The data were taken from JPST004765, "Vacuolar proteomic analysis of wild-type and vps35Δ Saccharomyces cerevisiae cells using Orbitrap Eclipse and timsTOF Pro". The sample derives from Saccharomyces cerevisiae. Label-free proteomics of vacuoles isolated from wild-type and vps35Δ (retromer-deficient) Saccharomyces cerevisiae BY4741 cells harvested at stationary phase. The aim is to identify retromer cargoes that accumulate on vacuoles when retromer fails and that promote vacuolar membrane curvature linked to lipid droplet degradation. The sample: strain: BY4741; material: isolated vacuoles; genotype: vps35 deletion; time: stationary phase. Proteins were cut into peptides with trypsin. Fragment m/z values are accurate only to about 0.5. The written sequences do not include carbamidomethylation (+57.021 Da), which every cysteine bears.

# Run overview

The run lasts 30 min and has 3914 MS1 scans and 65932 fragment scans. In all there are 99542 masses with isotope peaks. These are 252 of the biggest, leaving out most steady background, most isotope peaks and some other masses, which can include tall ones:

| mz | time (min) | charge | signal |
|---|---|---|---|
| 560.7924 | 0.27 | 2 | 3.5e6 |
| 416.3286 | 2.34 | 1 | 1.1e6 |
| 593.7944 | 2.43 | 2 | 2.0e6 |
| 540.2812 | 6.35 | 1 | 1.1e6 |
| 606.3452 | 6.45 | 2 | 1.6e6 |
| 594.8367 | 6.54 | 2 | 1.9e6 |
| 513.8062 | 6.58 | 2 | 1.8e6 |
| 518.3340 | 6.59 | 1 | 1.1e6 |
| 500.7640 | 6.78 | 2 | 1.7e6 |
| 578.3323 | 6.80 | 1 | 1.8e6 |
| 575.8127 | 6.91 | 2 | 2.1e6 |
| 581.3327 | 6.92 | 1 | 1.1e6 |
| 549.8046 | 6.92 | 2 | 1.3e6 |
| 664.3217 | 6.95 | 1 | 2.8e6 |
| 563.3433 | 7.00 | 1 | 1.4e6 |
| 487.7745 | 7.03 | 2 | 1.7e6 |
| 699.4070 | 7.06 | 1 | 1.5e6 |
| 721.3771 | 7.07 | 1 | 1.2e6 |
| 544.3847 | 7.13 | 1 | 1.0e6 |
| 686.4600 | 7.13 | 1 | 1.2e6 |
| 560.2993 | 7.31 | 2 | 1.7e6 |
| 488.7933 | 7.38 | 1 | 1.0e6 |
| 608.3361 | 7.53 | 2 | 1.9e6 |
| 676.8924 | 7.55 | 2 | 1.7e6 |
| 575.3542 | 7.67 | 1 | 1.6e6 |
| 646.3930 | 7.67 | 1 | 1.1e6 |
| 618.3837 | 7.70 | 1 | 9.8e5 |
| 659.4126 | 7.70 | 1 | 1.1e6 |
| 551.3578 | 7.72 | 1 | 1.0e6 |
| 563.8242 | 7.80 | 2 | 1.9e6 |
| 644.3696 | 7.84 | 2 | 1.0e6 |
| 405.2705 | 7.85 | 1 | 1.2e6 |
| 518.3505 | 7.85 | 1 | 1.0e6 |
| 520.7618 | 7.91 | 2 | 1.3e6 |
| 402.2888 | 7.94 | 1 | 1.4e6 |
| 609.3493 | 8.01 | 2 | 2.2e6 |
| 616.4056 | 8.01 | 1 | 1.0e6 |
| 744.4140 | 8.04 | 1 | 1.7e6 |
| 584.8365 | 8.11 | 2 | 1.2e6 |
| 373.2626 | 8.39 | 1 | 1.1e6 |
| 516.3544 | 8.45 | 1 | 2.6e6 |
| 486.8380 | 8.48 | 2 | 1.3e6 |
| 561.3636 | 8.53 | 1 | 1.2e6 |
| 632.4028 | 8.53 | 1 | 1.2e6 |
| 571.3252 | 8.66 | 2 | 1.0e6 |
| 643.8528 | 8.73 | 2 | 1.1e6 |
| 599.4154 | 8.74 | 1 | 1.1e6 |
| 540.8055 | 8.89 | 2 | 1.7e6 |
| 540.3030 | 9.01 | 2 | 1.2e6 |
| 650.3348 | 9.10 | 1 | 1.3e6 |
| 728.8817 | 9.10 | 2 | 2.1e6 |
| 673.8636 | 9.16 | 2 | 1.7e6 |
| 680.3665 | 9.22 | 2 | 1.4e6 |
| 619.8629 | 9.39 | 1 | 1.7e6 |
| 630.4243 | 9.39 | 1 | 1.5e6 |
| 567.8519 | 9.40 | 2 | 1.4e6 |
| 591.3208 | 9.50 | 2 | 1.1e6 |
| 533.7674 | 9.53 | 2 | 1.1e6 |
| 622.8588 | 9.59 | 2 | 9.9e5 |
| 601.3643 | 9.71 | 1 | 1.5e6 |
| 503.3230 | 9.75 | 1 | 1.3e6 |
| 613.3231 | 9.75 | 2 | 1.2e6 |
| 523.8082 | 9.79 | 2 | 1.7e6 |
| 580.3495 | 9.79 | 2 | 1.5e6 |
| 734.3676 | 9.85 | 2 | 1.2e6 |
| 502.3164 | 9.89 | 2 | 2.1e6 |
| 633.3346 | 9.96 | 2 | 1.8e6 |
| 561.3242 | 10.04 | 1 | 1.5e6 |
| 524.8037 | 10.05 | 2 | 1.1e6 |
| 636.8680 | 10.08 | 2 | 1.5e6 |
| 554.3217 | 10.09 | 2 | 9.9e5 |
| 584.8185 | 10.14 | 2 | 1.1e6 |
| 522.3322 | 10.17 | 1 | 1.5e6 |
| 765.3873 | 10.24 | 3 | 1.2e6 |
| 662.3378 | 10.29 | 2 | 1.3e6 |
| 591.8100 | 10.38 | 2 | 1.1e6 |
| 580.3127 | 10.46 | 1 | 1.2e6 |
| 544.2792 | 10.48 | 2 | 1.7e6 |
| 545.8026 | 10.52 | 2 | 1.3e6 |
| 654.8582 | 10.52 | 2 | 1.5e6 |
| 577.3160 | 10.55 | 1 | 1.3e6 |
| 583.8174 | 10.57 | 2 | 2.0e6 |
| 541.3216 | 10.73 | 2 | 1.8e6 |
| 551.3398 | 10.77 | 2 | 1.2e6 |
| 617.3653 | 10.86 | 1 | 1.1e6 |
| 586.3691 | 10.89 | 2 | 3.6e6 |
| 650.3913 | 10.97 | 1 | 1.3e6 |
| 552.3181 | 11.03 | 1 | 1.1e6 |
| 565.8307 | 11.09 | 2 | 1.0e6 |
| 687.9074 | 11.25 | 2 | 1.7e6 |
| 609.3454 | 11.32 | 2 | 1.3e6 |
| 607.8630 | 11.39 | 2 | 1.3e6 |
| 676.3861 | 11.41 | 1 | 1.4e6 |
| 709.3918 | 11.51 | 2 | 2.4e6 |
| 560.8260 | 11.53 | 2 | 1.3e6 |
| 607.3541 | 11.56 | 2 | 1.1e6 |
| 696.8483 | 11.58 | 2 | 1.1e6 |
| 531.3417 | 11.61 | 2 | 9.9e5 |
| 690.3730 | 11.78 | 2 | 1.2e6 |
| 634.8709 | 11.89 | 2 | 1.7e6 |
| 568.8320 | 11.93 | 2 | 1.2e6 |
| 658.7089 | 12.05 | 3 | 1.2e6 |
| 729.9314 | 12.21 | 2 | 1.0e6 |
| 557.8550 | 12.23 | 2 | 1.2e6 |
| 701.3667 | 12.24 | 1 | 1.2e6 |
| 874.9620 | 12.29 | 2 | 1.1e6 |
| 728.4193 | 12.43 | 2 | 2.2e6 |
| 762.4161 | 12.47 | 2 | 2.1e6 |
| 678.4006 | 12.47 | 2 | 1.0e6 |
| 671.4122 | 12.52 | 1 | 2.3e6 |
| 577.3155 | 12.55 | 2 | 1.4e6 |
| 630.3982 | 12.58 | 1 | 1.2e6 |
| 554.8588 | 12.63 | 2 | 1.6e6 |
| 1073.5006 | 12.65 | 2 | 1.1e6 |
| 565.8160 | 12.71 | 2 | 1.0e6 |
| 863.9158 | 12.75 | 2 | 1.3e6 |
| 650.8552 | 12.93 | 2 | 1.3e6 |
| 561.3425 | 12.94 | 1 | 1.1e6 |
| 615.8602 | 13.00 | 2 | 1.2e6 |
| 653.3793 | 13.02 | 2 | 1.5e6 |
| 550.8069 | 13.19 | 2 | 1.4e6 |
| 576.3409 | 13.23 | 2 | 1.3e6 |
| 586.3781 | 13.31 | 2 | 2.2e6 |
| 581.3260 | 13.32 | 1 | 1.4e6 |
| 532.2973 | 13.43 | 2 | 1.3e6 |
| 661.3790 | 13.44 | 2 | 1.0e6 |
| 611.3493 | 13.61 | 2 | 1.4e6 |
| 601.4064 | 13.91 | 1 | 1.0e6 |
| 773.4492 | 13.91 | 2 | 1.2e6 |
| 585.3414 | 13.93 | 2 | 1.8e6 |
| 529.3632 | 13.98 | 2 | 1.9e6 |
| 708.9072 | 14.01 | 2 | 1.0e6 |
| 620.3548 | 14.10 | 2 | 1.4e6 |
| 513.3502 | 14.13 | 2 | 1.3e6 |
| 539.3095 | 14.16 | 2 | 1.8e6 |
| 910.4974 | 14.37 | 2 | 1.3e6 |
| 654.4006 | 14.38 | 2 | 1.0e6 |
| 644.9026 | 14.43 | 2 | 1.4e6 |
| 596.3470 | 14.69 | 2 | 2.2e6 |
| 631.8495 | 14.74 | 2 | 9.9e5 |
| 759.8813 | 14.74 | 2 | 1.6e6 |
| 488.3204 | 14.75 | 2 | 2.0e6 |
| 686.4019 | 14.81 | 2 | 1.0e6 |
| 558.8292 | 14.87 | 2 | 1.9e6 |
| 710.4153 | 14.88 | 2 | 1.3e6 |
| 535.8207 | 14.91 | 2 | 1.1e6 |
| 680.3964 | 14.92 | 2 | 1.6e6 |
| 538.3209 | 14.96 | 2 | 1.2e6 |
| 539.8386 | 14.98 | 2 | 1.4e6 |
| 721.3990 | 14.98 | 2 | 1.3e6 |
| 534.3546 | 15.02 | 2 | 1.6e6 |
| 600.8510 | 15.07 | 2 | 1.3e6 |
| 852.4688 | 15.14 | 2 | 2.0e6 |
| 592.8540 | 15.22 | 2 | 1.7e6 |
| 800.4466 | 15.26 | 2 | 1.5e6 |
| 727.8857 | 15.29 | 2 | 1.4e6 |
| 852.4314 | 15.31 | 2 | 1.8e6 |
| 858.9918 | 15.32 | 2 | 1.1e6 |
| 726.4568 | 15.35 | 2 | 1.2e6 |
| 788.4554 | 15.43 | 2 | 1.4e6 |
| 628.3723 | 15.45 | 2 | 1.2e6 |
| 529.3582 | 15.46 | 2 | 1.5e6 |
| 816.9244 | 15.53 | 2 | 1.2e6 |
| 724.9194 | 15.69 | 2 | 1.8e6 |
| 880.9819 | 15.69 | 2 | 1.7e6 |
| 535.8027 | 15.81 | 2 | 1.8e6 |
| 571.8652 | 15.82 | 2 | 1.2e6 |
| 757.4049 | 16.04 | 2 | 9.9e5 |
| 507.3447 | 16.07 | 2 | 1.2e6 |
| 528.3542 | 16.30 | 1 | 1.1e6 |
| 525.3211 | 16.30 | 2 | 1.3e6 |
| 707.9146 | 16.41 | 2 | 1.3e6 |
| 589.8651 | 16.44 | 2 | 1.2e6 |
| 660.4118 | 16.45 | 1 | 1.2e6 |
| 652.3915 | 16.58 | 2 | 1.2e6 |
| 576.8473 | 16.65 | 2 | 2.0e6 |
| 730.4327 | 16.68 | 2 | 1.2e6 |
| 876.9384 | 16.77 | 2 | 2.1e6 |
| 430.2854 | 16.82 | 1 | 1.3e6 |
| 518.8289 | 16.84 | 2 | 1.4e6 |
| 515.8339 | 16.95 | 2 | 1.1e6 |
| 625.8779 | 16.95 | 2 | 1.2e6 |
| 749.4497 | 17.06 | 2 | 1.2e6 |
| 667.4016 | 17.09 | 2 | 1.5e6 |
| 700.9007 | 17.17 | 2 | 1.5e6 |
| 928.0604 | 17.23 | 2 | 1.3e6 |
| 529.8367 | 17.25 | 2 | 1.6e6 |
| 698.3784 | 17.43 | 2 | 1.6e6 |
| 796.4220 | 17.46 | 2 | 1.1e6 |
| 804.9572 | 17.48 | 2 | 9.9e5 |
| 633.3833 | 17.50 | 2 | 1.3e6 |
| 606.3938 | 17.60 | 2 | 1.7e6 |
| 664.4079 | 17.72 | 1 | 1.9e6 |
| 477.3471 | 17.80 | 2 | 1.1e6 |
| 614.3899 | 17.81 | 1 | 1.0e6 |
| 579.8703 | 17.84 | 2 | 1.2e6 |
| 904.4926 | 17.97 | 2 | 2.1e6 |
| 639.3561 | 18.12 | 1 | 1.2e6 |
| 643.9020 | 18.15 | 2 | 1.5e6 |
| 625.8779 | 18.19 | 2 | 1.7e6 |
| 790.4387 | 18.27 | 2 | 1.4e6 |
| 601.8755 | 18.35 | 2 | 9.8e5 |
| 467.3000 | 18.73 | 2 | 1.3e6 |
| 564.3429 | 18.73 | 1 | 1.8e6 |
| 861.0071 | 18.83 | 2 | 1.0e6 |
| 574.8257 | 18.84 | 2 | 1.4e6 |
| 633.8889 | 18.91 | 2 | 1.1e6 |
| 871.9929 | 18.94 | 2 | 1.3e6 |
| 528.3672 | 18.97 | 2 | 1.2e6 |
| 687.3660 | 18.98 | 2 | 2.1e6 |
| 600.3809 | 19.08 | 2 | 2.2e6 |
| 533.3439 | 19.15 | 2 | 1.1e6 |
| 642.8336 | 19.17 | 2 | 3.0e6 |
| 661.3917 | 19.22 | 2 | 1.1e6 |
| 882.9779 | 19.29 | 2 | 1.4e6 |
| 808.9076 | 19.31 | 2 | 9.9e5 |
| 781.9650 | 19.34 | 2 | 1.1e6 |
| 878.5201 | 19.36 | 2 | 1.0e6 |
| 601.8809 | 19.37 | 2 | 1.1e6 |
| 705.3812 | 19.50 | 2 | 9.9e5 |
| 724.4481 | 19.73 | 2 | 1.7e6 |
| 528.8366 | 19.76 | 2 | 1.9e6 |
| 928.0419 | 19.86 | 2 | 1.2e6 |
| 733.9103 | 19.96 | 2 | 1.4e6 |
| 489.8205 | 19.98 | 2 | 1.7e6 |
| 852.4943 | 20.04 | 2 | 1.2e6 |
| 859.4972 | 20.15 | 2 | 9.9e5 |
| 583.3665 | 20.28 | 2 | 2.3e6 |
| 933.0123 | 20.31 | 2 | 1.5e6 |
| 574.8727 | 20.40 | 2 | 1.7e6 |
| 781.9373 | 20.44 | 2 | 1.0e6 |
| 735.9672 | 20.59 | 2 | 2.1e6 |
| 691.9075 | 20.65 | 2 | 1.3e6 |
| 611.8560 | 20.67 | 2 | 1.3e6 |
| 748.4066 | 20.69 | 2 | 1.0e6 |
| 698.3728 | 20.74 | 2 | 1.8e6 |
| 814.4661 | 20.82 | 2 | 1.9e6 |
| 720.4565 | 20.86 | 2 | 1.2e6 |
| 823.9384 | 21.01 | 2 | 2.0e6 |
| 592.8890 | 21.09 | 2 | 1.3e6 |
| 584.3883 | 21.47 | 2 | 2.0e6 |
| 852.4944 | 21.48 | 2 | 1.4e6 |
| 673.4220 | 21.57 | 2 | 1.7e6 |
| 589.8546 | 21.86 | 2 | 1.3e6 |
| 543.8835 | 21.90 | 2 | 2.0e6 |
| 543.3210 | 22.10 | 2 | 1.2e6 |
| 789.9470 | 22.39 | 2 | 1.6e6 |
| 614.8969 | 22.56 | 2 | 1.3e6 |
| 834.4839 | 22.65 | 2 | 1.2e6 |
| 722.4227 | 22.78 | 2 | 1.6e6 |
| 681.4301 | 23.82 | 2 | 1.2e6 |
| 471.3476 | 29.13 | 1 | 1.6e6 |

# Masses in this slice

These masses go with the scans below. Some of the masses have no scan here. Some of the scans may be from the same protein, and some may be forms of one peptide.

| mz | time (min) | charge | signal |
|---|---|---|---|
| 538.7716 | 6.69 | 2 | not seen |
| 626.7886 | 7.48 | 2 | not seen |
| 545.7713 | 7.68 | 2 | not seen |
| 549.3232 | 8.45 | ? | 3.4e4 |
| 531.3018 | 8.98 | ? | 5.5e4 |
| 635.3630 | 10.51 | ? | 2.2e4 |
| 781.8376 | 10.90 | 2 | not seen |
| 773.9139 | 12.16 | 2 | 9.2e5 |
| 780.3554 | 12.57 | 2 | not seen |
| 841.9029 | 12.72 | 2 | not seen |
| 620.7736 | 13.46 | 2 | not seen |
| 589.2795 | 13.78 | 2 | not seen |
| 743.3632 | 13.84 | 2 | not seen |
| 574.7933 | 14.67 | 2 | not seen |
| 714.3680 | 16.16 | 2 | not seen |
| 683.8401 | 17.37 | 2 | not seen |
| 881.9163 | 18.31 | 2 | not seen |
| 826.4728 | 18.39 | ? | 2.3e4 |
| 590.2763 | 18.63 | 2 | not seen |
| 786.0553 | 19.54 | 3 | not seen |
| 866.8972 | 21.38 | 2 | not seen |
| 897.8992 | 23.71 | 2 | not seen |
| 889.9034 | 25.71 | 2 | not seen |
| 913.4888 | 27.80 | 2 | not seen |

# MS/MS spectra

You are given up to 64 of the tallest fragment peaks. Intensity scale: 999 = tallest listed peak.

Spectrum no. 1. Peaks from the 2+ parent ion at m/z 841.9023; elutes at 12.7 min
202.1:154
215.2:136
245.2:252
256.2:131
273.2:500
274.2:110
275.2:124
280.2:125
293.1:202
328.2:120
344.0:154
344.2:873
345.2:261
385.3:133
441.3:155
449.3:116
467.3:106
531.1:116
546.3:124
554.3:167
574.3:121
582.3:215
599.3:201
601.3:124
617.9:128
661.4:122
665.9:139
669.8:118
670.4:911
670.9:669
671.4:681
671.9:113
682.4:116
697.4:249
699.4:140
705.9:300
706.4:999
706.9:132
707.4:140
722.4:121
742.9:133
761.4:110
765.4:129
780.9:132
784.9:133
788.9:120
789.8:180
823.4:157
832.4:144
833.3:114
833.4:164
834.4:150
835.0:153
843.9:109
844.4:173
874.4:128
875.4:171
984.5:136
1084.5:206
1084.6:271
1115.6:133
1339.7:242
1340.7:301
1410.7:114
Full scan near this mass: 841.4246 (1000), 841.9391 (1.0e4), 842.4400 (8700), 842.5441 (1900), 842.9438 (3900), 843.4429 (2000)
Call: NSAAPASPLSNEHITSS - confident
Protein: Target of rapamycin complex 1 subunit TCO89 (TCO89, Q08921)
Fragment matches:
b2+: 202.1
a3+: 245.2
b3-NH3+: 256.2
b3+: 273.2
b4+: 344.2
b5+: 441.3
b7-NH3+: 582.3
b7+: 599.3
y13++: 670.4
y14++: 705.9
y16++: 784.9
y8+: 874.4
y10+: 1084.6
y13+: 1339.7
y14+: 1410.7

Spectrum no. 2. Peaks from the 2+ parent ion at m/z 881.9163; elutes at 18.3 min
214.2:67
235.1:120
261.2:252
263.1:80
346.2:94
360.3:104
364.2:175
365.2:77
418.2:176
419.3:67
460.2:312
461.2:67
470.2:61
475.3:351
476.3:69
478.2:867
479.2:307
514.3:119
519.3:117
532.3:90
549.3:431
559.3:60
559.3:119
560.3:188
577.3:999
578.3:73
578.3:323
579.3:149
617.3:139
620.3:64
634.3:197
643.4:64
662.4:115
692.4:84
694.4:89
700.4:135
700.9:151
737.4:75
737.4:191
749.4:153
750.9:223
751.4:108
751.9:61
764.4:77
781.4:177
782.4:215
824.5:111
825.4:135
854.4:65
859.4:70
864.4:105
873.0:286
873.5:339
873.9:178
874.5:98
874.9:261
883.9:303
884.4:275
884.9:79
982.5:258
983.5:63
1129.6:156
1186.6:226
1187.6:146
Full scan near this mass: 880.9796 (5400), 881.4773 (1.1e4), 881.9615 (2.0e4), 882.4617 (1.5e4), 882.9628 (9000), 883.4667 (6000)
Call: DFTNVGFTGSYVDVNK - confident
Protein: Probable circularly permuted 1,3-beta-glucanase YJL171C (TOH1, P46992)
Fragment matches:
a2+: 235.1
y2+: 261.2
b2+: 263.1
b3-H2O+: 346.2
y3+: 360.3
b3+: 364.2
b4-H2O+: 460.2
y4+: 475.3
y4+ isotope: 476.3
b4+: 478.2
b4+ isotope: 479.2
a5+: 549.3
b5-H2O+: 559.3
b5-NH3+: 560.3
b5+: 577.3
b5+ isotope: 578.3
b6-NH3+: 617.3
b6+: 634.3
y12++: 643.4
y13++: 700.4
y6+: 737.4
y14++: 750.9
b7-NH3+: 764.4
b7+: 781.4
y7+: 824.5
a8+: 854.4
b8-H2O+ or y8-NH3+: 864.4
p-H2O++: 873.0
y9+: 982.5
y9+ isotope: 983.5
y10+: 1129.6
y11+: 1186.6
y11+ isotope: 1187.6

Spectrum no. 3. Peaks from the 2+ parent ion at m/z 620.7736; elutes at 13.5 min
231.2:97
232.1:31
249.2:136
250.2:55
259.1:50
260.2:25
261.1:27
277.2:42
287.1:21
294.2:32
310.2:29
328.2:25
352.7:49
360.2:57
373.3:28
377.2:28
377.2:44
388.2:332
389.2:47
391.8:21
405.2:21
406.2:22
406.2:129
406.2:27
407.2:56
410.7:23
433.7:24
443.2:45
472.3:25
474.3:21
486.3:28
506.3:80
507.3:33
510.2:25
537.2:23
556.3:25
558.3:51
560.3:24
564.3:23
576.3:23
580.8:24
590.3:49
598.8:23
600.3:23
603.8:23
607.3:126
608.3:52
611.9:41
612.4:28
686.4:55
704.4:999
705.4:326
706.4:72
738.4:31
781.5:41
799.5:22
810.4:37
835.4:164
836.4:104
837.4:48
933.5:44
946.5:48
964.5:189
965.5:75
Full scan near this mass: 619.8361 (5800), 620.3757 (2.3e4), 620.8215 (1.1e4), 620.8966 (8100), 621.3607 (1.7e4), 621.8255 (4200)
Call: EFEMPTETEK - confident
Protein: Probable circularly permuted 1,3-beta-glucanase YJL171C (TOH1, P46992)
Fragment matches:
a2+: 249.2
b2+: 277.2
y3-NH3+: 360.2
y3+: 377.2
b3-H2O+: 388.2
b3+: 406.2
y4+: 506.3
y4+ isotope: 507.3
b4+: 537.2
y5-NH3+: 590.3
y5+: 607.3
y5+ isotope: 608.3
y6-H2O+: 686.4
y6+: 704.4
y6+ isotope: 705.4
y7+: 835.4
y7+ isotope: 836.4
y8-H2O+: 946.5
y8+: 964.5
b8+: 965.5

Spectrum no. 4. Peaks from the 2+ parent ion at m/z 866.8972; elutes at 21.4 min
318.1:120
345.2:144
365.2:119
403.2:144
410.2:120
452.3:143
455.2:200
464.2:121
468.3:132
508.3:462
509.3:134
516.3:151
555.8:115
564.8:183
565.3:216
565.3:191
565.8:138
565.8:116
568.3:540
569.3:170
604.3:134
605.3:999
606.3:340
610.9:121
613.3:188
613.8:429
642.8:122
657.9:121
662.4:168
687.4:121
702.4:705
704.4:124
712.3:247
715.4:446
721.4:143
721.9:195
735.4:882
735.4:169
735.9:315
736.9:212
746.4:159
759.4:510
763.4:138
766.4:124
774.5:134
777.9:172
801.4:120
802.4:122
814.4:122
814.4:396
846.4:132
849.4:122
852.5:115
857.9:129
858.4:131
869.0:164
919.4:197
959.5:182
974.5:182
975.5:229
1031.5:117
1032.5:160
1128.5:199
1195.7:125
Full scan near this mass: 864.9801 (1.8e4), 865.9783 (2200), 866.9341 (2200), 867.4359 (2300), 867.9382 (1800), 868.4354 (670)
Call: ESTHLFVCGPPPFMN - confident
Protein: NADH-cytochrome b5 reductase 2 (MCR1, P36060)
Fragment matches:
b3+: 318.1
b4+: 455.2
y4+: 508.3
y4+ isotope: 509.3
b5+: 568.3
b5+ isotope: 569.3
y5+: 605.3
y5+ isotope: 606.3
a6+: 687.4
y6+: 702.4
b6+: 715.4
b13++: 735.4
y7+: 759.4
y14++: 802.4
b7+: 814.4
p-H2O++: 857.9
y8+: 919.4
b8+: 974.5
b9+: 1031.5
b10+: 1128.5

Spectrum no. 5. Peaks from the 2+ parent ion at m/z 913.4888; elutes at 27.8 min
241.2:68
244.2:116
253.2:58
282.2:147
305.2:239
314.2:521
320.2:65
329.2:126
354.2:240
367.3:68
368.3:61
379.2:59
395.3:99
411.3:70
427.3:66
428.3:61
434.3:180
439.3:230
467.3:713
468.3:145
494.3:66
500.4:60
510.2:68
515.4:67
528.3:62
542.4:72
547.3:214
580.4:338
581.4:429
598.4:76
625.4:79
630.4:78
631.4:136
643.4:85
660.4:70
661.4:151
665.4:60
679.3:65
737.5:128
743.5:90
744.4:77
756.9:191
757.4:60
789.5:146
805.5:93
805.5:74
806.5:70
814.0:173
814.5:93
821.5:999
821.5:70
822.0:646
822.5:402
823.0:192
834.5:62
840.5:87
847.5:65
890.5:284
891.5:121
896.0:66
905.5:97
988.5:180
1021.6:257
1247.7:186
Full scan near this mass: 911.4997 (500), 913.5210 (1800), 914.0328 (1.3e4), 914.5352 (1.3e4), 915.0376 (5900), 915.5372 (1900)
Call: SLLLTNYMTELLEASK - probable
Protein: Kynureninase (BNA5, Q05979)
Fragment matches:
y3+: 305.2
b3+: 314.2
b4+: 427.3
y4+: 434.3
a5+: 500.4
b5-H2O+: 510.2
b5+: 528.3
y5+: 547.3
b6-NH3+: 625.4
y6-NH3+: 643.4
y6+: 660.4
y13++: 756.9
y7+: 789.5
b7+: 805.5
y8+: 890.5
y8+ isotope: 891.5
y9+: 1021.6

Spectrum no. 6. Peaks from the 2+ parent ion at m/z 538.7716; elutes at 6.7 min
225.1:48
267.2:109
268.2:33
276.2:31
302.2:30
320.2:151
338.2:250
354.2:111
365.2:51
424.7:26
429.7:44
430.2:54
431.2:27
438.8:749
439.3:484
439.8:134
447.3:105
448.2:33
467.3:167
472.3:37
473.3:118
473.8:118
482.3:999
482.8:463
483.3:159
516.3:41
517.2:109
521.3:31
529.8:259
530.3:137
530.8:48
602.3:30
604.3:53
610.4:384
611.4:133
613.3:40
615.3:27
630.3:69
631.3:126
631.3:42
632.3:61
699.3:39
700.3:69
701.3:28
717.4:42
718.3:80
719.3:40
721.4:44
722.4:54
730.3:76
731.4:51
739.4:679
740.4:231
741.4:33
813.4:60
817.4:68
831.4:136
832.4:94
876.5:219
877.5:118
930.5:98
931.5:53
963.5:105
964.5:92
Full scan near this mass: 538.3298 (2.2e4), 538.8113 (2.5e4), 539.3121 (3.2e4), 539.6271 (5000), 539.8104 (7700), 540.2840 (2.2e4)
Call: ISHEYSNVK - confident
Protein: Target of rapamycin complex 1 subunit TCO89 (TCO89, Q08921)
Fragment matches:
b3-H2O+: 320.2
b3+: 338.2
y7++: 438.8
y4+: 447.3
y4+ isotope: 448.2
b4+: 467.3
y8-H2O++: 473.3
y8++: 482.3
p-H2O++: 529.8
a5+: 602.3
y5+: 610.4
y5+ isotope: 611.4
b5+: 630.3
b6-H2O+: 699.3
b6+: 717.4
y6-H2O+: 721.4
y6-NH3+: 722.4
y6+: 739.4
y6+ isotope: 740.4
b7-H2O+: 813.4
b7+: 831.4
b7+ isotope: 832.4
y7+: 876.5
y7+ isotope: 877.5
b8+: 930.5
b8+ isotope: 931.5
y8+: 963.5

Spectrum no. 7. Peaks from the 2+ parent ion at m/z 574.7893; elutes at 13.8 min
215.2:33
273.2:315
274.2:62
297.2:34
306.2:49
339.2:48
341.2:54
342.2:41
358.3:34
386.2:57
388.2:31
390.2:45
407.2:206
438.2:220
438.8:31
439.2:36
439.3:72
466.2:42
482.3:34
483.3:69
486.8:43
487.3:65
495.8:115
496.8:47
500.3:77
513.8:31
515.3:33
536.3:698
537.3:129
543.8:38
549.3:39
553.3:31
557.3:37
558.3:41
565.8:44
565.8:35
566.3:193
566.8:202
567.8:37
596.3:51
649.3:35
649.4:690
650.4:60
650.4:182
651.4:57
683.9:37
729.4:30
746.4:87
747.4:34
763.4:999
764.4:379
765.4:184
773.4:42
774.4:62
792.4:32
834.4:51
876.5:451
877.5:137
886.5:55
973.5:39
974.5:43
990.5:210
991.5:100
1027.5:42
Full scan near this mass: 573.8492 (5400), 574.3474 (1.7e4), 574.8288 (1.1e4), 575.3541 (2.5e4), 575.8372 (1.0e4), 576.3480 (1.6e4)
Call: SANLNLETMR - confident
Protein: Vacuolar-sorting protein SNF7 (SNF7, P39929)
Fragment matches:
b3+: 273.2
y2+: 306.2
a4+: 358.3
b4+: 386.2
y3-NH3+: 390.2
y3+: 407.2
y7++: 438.8
b5-H2O+: 482.3
b5-NH3+: 483.3
y8++: 495.8
b5+: 500.3
y4+: 536.3
y4+ isotope: 537.3
p-H2O++: 565.8
b6-NH3+: 596.3
y5+: 649.4
y5+ isotope: 650.4
y6-NH3+: 746.4
y6-NH3+ isotope: 747.4
y6+: 763.4
y6+ isotope: 764.4
y7+: 876.5
y7+ isotope: 877.5
y8-NH3+: 973.5
b9+: 974.5
y8+: 990.5
y8+ isotope: 991.5

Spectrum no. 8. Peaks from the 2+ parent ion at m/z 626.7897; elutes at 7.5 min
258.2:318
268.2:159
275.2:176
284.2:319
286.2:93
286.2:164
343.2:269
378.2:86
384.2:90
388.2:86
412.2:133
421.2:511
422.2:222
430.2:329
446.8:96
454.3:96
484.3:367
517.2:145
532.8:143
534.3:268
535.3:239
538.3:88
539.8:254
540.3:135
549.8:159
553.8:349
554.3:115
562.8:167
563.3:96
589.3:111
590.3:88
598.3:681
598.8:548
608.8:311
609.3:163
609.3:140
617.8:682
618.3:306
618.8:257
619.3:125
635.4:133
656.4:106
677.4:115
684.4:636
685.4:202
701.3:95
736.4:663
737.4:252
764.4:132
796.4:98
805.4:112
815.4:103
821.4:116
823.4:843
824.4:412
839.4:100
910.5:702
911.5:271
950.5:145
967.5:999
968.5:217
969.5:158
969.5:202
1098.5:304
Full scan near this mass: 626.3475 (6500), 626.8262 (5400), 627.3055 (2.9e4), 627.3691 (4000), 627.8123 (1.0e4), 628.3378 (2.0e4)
Call: GPMGSSTTLHHQ - confident
Protein: Target of rapamycin complex 1 subunit TCO89 (TCO89, Q08921)
Fragment matches:
a3+: 258.2
b3-H2O+: 268.2
y2+: 284.2
b3+: 286.2
b4+: 343.2
b5-H2O+: 412.2
y3+: 421.2
b5+: 430.2
y9++: 484.3
b6+: 517.2
y4+: 534.3
y10++: 549.8
b11++: 553.8
y11++: 598.3
p-H2O++: 617.8
y5+: 635.4
b8-H2O+: 701.3
y6+: 736.4
y6+ isotope: 737.4
y7-H2O+: 805.4
y7+: 823.4
y7+ isotope: 824.4
y8+: 910.5
y8+ isotope: 911.5
y9-NH3+: 950.5
y9+: 967.5
y9+ isotope: 968.5
y10+: 1098.5

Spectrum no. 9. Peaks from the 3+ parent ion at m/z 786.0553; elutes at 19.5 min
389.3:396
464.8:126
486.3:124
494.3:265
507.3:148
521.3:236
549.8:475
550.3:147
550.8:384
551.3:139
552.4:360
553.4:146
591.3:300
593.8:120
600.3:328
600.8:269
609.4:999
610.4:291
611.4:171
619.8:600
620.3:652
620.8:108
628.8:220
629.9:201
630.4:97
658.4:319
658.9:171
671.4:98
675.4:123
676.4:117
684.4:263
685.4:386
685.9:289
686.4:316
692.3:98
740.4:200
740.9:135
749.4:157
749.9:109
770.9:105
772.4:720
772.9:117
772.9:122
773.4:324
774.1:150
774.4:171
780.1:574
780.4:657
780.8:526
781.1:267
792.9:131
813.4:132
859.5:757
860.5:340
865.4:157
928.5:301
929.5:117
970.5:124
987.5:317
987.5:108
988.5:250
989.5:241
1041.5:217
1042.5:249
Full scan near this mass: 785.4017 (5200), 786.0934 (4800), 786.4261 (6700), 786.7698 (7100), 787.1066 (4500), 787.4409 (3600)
Call: HTFQGIEDLGTGIQSYGYITR - confident
Protein: Probable circularly permuted 1,3-beta-glucanase YJL171C (TOH1, P46992)
Fragment matches:
y3+: 389.3
b8++: 464.8
a4+: 486.3
y8++: 494.3
b9++: 521.3
b10++: 549.8
y4+: 552.4
y4+ isotope: 553.4
b11-H2O++ or y5-H2O+: 591.3
b11++: 600.3
y5+: 609.4
y5+ isotope: 610.4
b12++: 628.8
y12++: 658.4
b6+: 684.4
b13++: 685.4
b14++: 749.4
y6+: 772.4
y14++: 772.9
p-H2O+++: 780.4
b15++: 792.9
b7+: 813.4
y7+: 859.5
y7+ isotope: 860.5
b16-H2O++: 865.4
b8+: 928.5
b8+ isotope: 929.5
y8-NH3+: 970.5
y8+: 987.5
b9+: 1041.5

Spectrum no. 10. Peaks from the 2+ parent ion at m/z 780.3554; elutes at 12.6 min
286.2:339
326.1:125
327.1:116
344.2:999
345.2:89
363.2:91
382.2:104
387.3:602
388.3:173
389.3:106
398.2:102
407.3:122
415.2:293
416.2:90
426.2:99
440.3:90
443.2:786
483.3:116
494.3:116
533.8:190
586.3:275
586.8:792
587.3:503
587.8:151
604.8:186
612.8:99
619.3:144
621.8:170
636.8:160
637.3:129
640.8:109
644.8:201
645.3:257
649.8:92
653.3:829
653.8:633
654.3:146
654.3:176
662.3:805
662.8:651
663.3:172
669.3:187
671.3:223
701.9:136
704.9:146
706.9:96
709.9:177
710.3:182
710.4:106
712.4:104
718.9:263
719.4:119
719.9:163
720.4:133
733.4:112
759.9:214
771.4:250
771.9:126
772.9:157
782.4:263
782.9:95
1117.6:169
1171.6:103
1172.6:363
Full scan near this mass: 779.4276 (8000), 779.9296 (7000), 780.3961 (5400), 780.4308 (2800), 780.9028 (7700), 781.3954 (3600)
Call: DNNVPQHNFSTSIS - likely
Protein: Target of rapamycin complex 1 subunit TCO89 (TCO89, Q08921), if the peptide is right
Fragment matches:
b3-H2O+: 326.1
b3+: 344.2
y4+: 407.3
a4+: 415.2
b4-NH3+: 426.2
b4+: 443.2
y5+: 494.3
p-H2O++: 771.4
y10+: 1117.6

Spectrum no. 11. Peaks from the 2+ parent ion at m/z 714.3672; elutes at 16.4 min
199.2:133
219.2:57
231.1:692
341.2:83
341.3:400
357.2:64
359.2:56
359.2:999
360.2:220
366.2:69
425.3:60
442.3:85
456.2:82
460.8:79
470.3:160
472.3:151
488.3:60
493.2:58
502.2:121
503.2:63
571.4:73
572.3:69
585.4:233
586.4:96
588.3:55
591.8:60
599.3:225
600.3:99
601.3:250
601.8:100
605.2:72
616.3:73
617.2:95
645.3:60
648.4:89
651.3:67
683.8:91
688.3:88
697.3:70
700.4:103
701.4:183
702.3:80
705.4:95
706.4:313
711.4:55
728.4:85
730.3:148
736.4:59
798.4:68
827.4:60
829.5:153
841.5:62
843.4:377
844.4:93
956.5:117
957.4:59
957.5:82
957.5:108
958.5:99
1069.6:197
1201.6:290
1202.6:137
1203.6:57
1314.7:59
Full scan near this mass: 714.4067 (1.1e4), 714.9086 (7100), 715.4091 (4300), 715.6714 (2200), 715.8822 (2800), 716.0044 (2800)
Call: LLNEEEDLIKPD - confident
Protein: Target of rapamycin complex 1 subunit TCO89 (TCO89, Q08921)
Fragment matches:
a2+: 199.2
y2+: 231.1
b3+: 341.3
y3+: 359.2
y3+ isotope: 360.2
a4+: 442.3
b4+: 470.3
y4+: 472.3
a5+: 571.4
y5+: 585.4
y5+ isotope: 586.4
b5+: 599.3
b5+ isotope: 600.3
y10++: 601.3
y6+: 700.4
p-H2O++: 705.4
b6-NH3+: 711.4
b6+: 728.4
y7+: 829.5
b7+: 843.4
b7+ isotope: 844.4
b8+: 956.5
b8+ isotope: 957.4
y8+: 958.5
b9+: 1069.6
y10+: 1201.6
y10+ isotope: 1202.6
y11+: 1314.7

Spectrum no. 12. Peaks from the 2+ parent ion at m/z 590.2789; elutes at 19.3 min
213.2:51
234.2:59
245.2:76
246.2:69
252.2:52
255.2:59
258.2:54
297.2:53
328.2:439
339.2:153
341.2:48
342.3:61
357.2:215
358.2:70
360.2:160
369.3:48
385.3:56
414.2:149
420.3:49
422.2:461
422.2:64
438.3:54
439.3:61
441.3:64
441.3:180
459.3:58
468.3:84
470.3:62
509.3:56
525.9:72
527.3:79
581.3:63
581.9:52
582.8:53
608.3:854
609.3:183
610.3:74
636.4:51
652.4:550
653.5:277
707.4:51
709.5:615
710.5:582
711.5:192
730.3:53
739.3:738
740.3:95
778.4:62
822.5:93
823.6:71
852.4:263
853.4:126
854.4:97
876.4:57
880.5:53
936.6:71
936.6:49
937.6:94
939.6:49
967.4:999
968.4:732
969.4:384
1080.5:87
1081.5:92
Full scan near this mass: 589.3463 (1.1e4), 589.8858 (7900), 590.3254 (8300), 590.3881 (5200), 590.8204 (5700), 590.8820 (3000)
Call: VIDLMWCDK - confident
Protein: Nuclear polyadenylated RNA-binding protein NAB2 (NAB2, P32505)
Fragment matches:
b2+: 213.2
y2-NH3+: 245.2
b3+: 328.2
y3+: 422.2
b4+: 441.3
p-H2O++: 581.3
y4+: 608.3
y4+ isotope: 609.3
y5+: 739.3
y5+ isotope: 740.3
y6+: 852.4
y6+ isotope: 853.4
y7+: 967.4
y7+ isotope: 968.4
y8+: 1080.5

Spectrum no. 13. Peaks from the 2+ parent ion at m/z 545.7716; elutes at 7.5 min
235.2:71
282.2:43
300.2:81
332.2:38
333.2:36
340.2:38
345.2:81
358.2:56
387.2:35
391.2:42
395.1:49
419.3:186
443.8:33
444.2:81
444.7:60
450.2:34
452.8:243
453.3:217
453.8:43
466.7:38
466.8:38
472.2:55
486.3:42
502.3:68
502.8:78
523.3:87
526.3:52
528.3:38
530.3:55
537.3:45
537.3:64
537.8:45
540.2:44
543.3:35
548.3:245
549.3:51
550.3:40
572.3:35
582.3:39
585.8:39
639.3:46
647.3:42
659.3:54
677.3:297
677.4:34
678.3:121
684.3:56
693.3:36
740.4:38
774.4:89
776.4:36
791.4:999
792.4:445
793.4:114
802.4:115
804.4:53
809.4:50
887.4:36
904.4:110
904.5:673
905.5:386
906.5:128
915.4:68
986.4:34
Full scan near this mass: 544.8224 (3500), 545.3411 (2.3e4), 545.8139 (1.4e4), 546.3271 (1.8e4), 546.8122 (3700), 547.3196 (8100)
Call: SVINEEGQSK - confident
Protein: Target of rapamycin complex 1 subunit TCO89 (TCO89, Q08921)
Fragment matches:
b3-H2O+: 282.2
b3+: 300.2
y3-NH3+: 345.2
y4+: 419.3
y8++: 452.8
y9++: 502.3
b5-NH3+: 526.3
y5-H2O+: 530.3
b5+: 543.3
y5+: 548.3
y5+ isotope: 549.3
y6-H2O+: 659.3
y6+: 677.3
y7-NH3+: 774.4
y7+: 791.4
y7+ isotope: 792.4
y8-NH3+: 887.4
y8+: 904.5
y8+ isotope: 905.5

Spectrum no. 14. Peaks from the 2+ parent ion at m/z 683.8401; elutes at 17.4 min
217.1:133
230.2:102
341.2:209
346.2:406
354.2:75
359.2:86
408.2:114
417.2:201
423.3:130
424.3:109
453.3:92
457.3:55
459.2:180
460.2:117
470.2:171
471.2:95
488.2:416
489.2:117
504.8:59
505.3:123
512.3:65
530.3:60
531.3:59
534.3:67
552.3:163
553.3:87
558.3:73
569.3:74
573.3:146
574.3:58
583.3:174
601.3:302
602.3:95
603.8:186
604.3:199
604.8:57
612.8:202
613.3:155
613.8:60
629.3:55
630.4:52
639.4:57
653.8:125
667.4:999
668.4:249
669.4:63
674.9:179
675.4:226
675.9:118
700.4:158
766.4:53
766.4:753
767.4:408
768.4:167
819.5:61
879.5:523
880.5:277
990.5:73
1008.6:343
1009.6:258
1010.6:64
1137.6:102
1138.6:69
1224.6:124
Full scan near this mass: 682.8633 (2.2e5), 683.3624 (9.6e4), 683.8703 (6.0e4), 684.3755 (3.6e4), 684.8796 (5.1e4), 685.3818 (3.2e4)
Call: AASEELVDEYLK - confident
Protein: Restriction of telomere capping protein 3 (RTC3, P38804)
Fragment matches:
b3+: 230.2
b4-H2O+: 341.2
b4+: 359.2
y3+: 423.3
b5-H2O+: 470.2
b5+: 488.2
b5+ isotope: 489.2
y8++: 504.8
y4-H2O+: 534.3
y4+: 552.3
y9++: 569.3
a6+: 573.3
b6-H2O+: 583.3
b6+: 601.3
b6+ isotope: 602.3
y10-H2O++: 603.8
y10++: 612.8
y11-H2O++: 639.4
y5+: 667.4
y5+ isotope: 668.4
p-H2O++: 674.9
b7+: 700.4
y6+: 766.4
y6+ isotope: 767.4
y7+: 879.5
y7+ isotope: 880.5
y8-H2O+: 990.5
y8+: 1008.6
y8+ isotope: 1009.6
y9+: 1137.6
y9+ isotope: 1138.6
y10+: 1224.6

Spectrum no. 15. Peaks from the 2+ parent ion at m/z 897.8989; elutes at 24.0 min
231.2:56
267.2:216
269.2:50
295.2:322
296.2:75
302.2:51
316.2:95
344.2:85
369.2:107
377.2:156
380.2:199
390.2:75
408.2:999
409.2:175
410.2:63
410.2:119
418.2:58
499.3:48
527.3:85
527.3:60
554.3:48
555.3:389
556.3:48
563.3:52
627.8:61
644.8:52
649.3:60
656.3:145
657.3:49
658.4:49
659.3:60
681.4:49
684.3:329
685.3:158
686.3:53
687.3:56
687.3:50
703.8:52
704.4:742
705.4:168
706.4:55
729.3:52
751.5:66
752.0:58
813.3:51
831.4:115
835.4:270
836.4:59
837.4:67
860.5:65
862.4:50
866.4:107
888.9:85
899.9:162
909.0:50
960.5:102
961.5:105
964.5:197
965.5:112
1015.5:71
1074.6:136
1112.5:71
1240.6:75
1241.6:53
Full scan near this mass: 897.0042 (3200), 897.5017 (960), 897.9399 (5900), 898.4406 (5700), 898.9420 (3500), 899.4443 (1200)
Compared with scan 3, the neutral mass is about 554.25 Da heavier. The peaks in common include that scan's y3+, y6+, y7+ and y8+. Moved by the same mass: that scan's b2+ to 831.4 (b6+ here), b3+ to 960.5 (b7+ here).
Call: M(+15.99)FLFEFEMPTETEK - confident
Protein: Probable circularly permuted 1,3-beta-glucanase YJL171C (TOH1, P46992)
Fragment matches:
a2+: 267.2
b2+: 295.2
y3+: 377.2
a3+: 380.2
b3-H2O+: 390.2
b3+: 408.2
b3+ isotope: 409.2
a4+: 527.3
b4+: 555.3
a5+: 656.3
b5+: 684.3
b5+ isotope: 685.3
y6-NH3+: 687.3
y6+: 704.4
y6+ isotope: 705.4
b6-H2O+: 813.3
b6+: 831.4
y7+: 835.4
y7+ isotope: 836.4
p-H2O++: 888.9
b7+: 960.5
y8+: 964.5
y8+ isotope: 965.5
y10+: 1240.6
y10+ isotope: 1241.6

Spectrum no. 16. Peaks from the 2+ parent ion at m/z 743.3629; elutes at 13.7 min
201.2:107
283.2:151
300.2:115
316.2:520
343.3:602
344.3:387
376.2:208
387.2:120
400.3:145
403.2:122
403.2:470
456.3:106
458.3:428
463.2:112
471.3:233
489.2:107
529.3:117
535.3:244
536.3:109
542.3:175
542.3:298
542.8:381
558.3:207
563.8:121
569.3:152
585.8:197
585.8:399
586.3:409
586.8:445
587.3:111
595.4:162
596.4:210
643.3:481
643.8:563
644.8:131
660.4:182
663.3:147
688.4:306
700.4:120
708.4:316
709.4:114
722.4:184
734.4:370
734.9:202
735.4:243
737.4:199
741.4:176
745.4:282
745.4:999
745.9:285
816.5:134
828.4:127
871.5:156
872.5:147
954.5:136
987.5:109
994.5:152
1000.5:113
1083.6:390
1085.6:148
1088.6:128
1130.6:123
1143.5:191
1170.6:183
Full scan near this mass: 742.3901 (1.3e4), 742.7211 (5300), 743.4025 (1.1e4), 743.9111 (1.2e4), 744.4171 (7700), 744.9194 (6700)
Call: SLDSPDYLHDPVK - confident
Protein: D-lactate dehydrogenase [cytochrome] 1, mitochondrial (DLD1, P32891)
Fragment matches:
b2+: 201.2
b3+: 316.2
y3+: 343.3
b4+: 403.2
y4+: 458.3
y9++: 542.3
y10++: 585.8
y5+: 595.4
y11++: 643.3
y6+: 708.4
y6+ isotope: 709.4
p-H2O++: 734.4
y7+: 871.5
a9+: 1000.5
y9+: 1083.6
b10+: 1143.5
y10+: 1170.6

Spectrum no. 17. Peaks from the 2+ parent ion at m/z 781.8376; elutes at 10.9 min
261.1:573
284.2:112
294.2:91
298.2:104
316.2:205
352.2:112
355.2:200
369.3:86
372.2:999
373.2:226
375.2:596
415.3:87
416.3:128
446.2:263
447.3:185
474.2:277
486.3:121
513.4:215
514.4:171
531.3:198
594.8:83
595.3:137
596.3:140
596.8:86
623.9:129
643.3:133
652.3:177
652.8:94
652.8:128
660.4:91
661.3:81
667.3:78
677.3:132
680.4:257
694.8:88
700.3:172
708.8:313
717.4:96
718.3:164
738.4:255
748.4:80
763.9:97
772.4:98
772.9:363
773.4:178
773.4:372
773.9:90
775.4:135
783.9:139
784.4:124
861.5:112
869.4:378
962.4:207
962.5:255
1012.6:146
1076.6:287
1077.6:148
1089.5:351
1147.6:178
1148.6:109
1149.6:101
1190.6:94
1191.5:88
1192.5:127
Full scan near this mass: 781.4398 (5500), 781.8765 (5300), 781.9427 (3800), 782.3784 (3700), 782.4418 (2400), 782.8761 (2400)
Call: MENVGYMHTQPQQ - confident
Protein: Target of rapamycin complex 1 subunit TCO89 (TCO89, Q08921)
Fragment matches:
b2+: 261.1
y3-NH3+: 355.2
y3+: 372.2
y3+ isotope: 373.2
b3+: 375.2
a4+: 446.2
b4+: 474.2
b5+: 531.3
y10++: 594.8
b6-NH3+: 677.3
b12++: 708.8
y6+: 738.4
p-H2O++: 772.9
y7+: 869.4
b8+: 962.5
y9+: 1089.5

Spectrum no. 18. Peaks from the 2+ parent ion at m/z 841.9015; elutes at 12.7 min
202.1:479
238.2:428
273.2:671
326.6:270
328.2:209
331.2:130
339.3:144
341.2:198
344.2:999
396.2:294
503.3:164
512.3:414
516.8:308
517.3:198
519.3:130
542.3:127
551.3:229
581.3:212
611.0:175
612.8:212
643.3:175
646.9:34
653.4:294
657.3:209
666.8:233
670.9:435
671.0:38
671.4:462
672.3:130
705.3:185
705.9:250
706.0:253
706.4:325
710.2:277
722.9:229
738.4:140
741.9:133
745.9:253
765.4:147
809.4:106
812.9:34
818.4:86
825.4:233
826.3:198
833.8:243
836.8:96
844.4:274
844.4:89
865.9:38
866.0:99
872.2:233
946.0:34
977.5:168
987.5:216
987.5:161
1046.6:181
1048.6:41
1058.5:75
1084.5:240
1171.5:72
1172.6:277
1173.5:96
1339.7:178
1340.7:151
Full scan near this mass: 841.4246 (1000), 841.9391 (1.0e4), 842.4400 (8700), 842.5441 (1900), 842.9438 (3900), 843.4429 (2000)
Same precursor as scan 1 and at about the same time. Recurring here: that scan's b2+, b3+, b4+, y10+, y13+ and y14++.
Call: NSAAPASPLSNEHITSS - confident
Protein: Target of rapamycin complex 1 subunit TCO89 (TCO89, Q08921)
Fragment matches:
b2+: 202.1
b3+: 273.2
b4+: 344.2
b6+: 512.3
b7-H2O+: 581.3
y14++: 706.0
b15++: 745.9
b9+: 809.4
y9+: 987.5
y10+: 1084.5
y11+: 1171.5
y13+: 1339.7
y13+ isotope: 1340.7

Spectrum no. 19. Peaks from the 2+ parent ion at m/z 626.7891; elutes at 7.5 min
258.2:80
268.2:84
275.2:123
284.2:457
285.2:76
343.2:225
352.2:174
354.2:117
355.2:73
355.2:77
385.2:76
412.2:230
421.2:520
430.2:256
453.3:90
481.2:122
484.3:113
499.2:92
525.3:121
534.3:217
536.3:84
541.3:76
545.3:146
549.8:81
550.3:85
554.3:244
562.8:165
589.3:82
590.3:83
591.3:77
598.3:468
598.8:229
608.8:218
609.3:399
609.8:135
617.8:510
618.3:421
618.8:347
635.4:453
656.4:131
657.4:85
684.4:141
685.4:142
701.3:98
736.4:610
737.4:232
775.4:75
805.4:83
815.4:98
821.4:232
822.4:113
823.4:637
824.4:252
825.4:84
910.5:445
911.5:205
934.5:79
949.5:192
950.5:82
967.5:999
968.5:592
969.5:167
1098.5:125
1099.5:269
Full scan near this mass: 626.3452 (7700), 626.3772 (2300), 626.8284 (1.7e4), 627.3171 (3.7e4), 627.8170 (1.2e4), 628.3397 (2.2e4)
The same precursor as scan 8 and at about the same time. Shared peaks include scan 8's y6+, y7+, y8+, y9+, y9++, y10+, y10++ and y11++.
Call: GPMGSSTTLHHQ - confident
Protein: Target of rapamycin complex 1 subunit TCO89 (TCO89, Q08921)
Fragment matches:
a3+: 258.2
b3-H2O+: 268.2
y2+: 284.2
b4+: 343.2
b5-H2O+: 412.2
y3+: 421.2
b5+: 430.2
y9++: 484.3
b6-H2O+: 499.2
y4+: 534.3
y10++: 549.8
a7+: 590.3
y11++: 598.3
p-H2O++: 617.8
y5+: 635.4
b8-H2O+: 701.3
y6+: 736.4
y6+ isotope: 737.4
y7-H2O+: 805.4
y7+: 823.4
y7+ isotope: 824.4
y8+: 910.5
y8+ isotope: 911.5
y9-H2O+: 949.5
y9+: 967.5
y9+ isotope: 968.5
y10+: 1098.5

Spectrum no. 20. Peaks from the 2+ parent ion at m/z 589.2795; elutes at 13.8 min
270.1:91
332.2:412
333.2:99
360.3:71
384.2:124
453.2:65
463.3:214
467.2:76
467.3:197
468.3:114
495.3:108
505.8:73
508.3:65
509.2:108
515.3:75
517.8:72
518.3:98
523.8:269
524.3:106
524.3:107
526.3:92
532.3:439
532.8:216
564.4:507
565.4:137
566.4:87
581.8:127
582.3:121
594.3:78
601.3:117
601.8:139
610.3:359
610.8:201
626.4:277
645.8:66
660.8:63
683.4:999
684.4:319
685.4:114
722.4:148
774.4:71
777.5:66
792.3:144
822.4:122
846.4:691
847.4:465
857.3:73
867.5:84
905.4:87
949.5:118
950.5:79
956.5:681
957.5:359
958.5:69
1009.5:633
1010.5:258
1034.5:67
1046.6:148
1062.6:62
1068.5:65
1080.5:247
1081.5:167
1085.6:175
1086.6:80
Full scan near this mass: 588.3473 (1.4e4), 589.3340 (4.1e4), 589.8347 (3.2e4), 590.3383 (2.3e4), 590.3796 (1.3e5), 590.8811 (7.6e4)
Call: PAYYGYGGTTK - confident
Protein: Probable circularly permuted 1,3-beta-glucanase YJL171C (TOH1, P46992)
Fragment matches:
b3+: 332.2
y5+: 463.3
a4+: 467.3
b4+: 495.3
a5+: 524.3
y6+: 626.4
y7+: 683.4
y7+ isotope: 684.4
y8+: 846.4
y8+ isotope: 847.4
y9+: 1009.5
y9+ isotope: 1010.5
y10-H2O+: 1062.6
y10+: 1080.5
y10+ isotope: 1081.5

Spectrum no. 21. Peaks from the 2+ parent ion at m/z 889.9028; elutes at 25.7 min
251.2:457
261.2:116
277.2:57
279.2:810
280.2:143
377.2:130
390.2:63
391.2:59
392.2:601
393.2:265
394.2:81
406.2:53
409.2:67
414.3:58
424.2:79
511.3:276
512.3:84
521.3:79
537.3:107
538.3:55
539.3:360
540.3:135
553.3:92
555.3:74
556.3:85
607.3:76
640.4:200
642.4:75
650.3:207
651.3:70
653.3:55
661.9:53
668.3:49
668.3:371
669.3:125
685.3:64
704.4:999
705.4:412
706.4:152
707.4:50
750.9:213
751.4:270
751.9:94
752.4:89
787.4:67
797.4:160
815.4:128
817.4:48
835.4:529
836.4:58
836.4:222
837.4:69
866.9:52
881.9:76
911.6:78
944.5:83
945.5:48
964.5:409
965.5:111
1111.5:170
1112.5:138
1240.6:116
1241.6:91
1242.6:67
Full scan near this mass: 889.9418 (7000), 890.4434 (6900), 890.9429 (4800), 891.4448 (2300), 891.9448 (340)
Compared with scan 15, this peptide measures about 15.99 Da lighter. The peaks in common include that scan's y3+, y6+, y7+, y8+ and y10+. Moved by the same mass: scan 15's b2+ to 279.2, b3+ to 392.2, b4+ to 539.3, b5+ to 668.3, b6+ to 815.4.
Call: MFLFEFEMPTETEK - confident
Protein: Probable circularly permuted 1,3-beta-glucanase YJL171C (TOH1, P46992)
Fragment matches:
a2+: 251.2
b2-H2O+: 261.2
b2+: 279.2
y3+: 377.2
b3+: 392.2
y7-H2O++: 409.2
a4+: 511.3
b4-H2O+: 521.3
b4+: 539.3
b4+ isotope: 540.3
y9++: 556.3
y5+: 607.3
a5+: 640.4
b5-H2O+: 650.3
b5+: 668.3
b5+ isotope: 669.3
y11-H2O++: 685.3
y6+: 704.4
y6+ isotope: 705.4
y12++: 750.9
a6+: 787.4
b6-H2O+: 797.4
b6+: 815.4
y7-H2O+: 817.4
y7+: 835.4
y7+ isotope: 836.4
b7+: 944.5
b7+ isotope: 945.5
y8+: 964.5
y8+ isotope: 965.5
y9+: 1111.5
y9+ isotope: 1112.5
y10+: 1240.6
y10+ isotope: 1241.6

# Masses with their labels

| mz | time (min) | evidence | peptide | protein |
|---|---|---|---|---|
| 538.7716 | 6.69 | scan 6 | ISHEYSNVK | TCO89 |
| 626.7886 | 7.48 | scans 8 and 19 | GPMGSSTTLHHQ | TCO89 |
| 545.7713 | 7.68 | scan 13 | SVINEEGQSK | TCO89 |
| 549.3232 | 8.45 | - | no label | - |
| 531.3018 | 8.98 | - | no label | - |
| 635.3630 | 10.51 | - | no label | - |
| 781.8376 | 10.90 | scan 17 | MENVGYMHTQPQQ | TCO89 |
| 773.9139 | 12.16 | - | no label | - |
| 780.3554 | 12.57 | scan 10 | DNNVPQHNFSTSIS (uncertain) | TCO89, if the peptide is right |
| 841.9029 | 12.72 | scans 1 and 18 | NSAAPASPLSNEHITSS | TCO89 |
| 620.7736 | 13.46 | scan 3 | EFEMPTETEK | TOH1 |
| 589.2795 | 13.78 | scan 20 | PAYYGYGGTTK | TOH1 |
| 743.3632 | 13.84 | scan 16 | SLDSPDYLHDPVK | DLD1 |
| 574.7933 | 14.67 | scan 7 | SANLNLETMR | SNF7 |
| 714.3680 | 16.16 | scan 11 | LLNEEEDLIKPD | TCO89 |
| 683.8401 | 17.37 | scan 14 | AASEELVDEYLK | RTC3 |
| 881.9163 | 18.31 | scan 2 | DFTNVGFTGSYVDVNK | TOH1 |
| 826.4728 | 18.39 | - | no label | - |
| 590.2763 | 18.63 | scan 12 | VIDLMWCDK | NAB2 |
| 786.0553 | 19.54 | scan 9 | HTFQGIEDLGTGIQSYGYITR | TOH1 |
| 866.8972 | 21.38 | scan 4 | ESTHLFVCGPPPFMN | MCR1 |
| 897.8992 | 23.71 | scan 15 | M(+15.99)FLFEFEMPTETEK | TOH1 |
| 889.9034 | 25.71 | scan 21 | MFLFEFEMPTETEK | TOH1 |
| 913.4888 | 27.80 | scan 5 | SLLLTNYMTELLEASK | BNA5 |

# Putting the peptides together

- Scans 1, 6, 8, 11, 13, 17, 18 and 19: 6 peptides of Target of rapamycin complex 1 subunit TCO89 (TCO89, Q08921). These scans cover residues 267-276, 372-383, 540-556, 631-639, 758-769 and 786-798 of its 799 residues. Scan 10 may belong here too.
- Scans 2, 3, 9, 15, 20 and 21: 5 peptides of Probable circularly permuted 1,3-beta-glucanase YJL171C (TOH1, P46992). These scans cover residues 29-44, 194-218 and 279-299 of its 396 residues.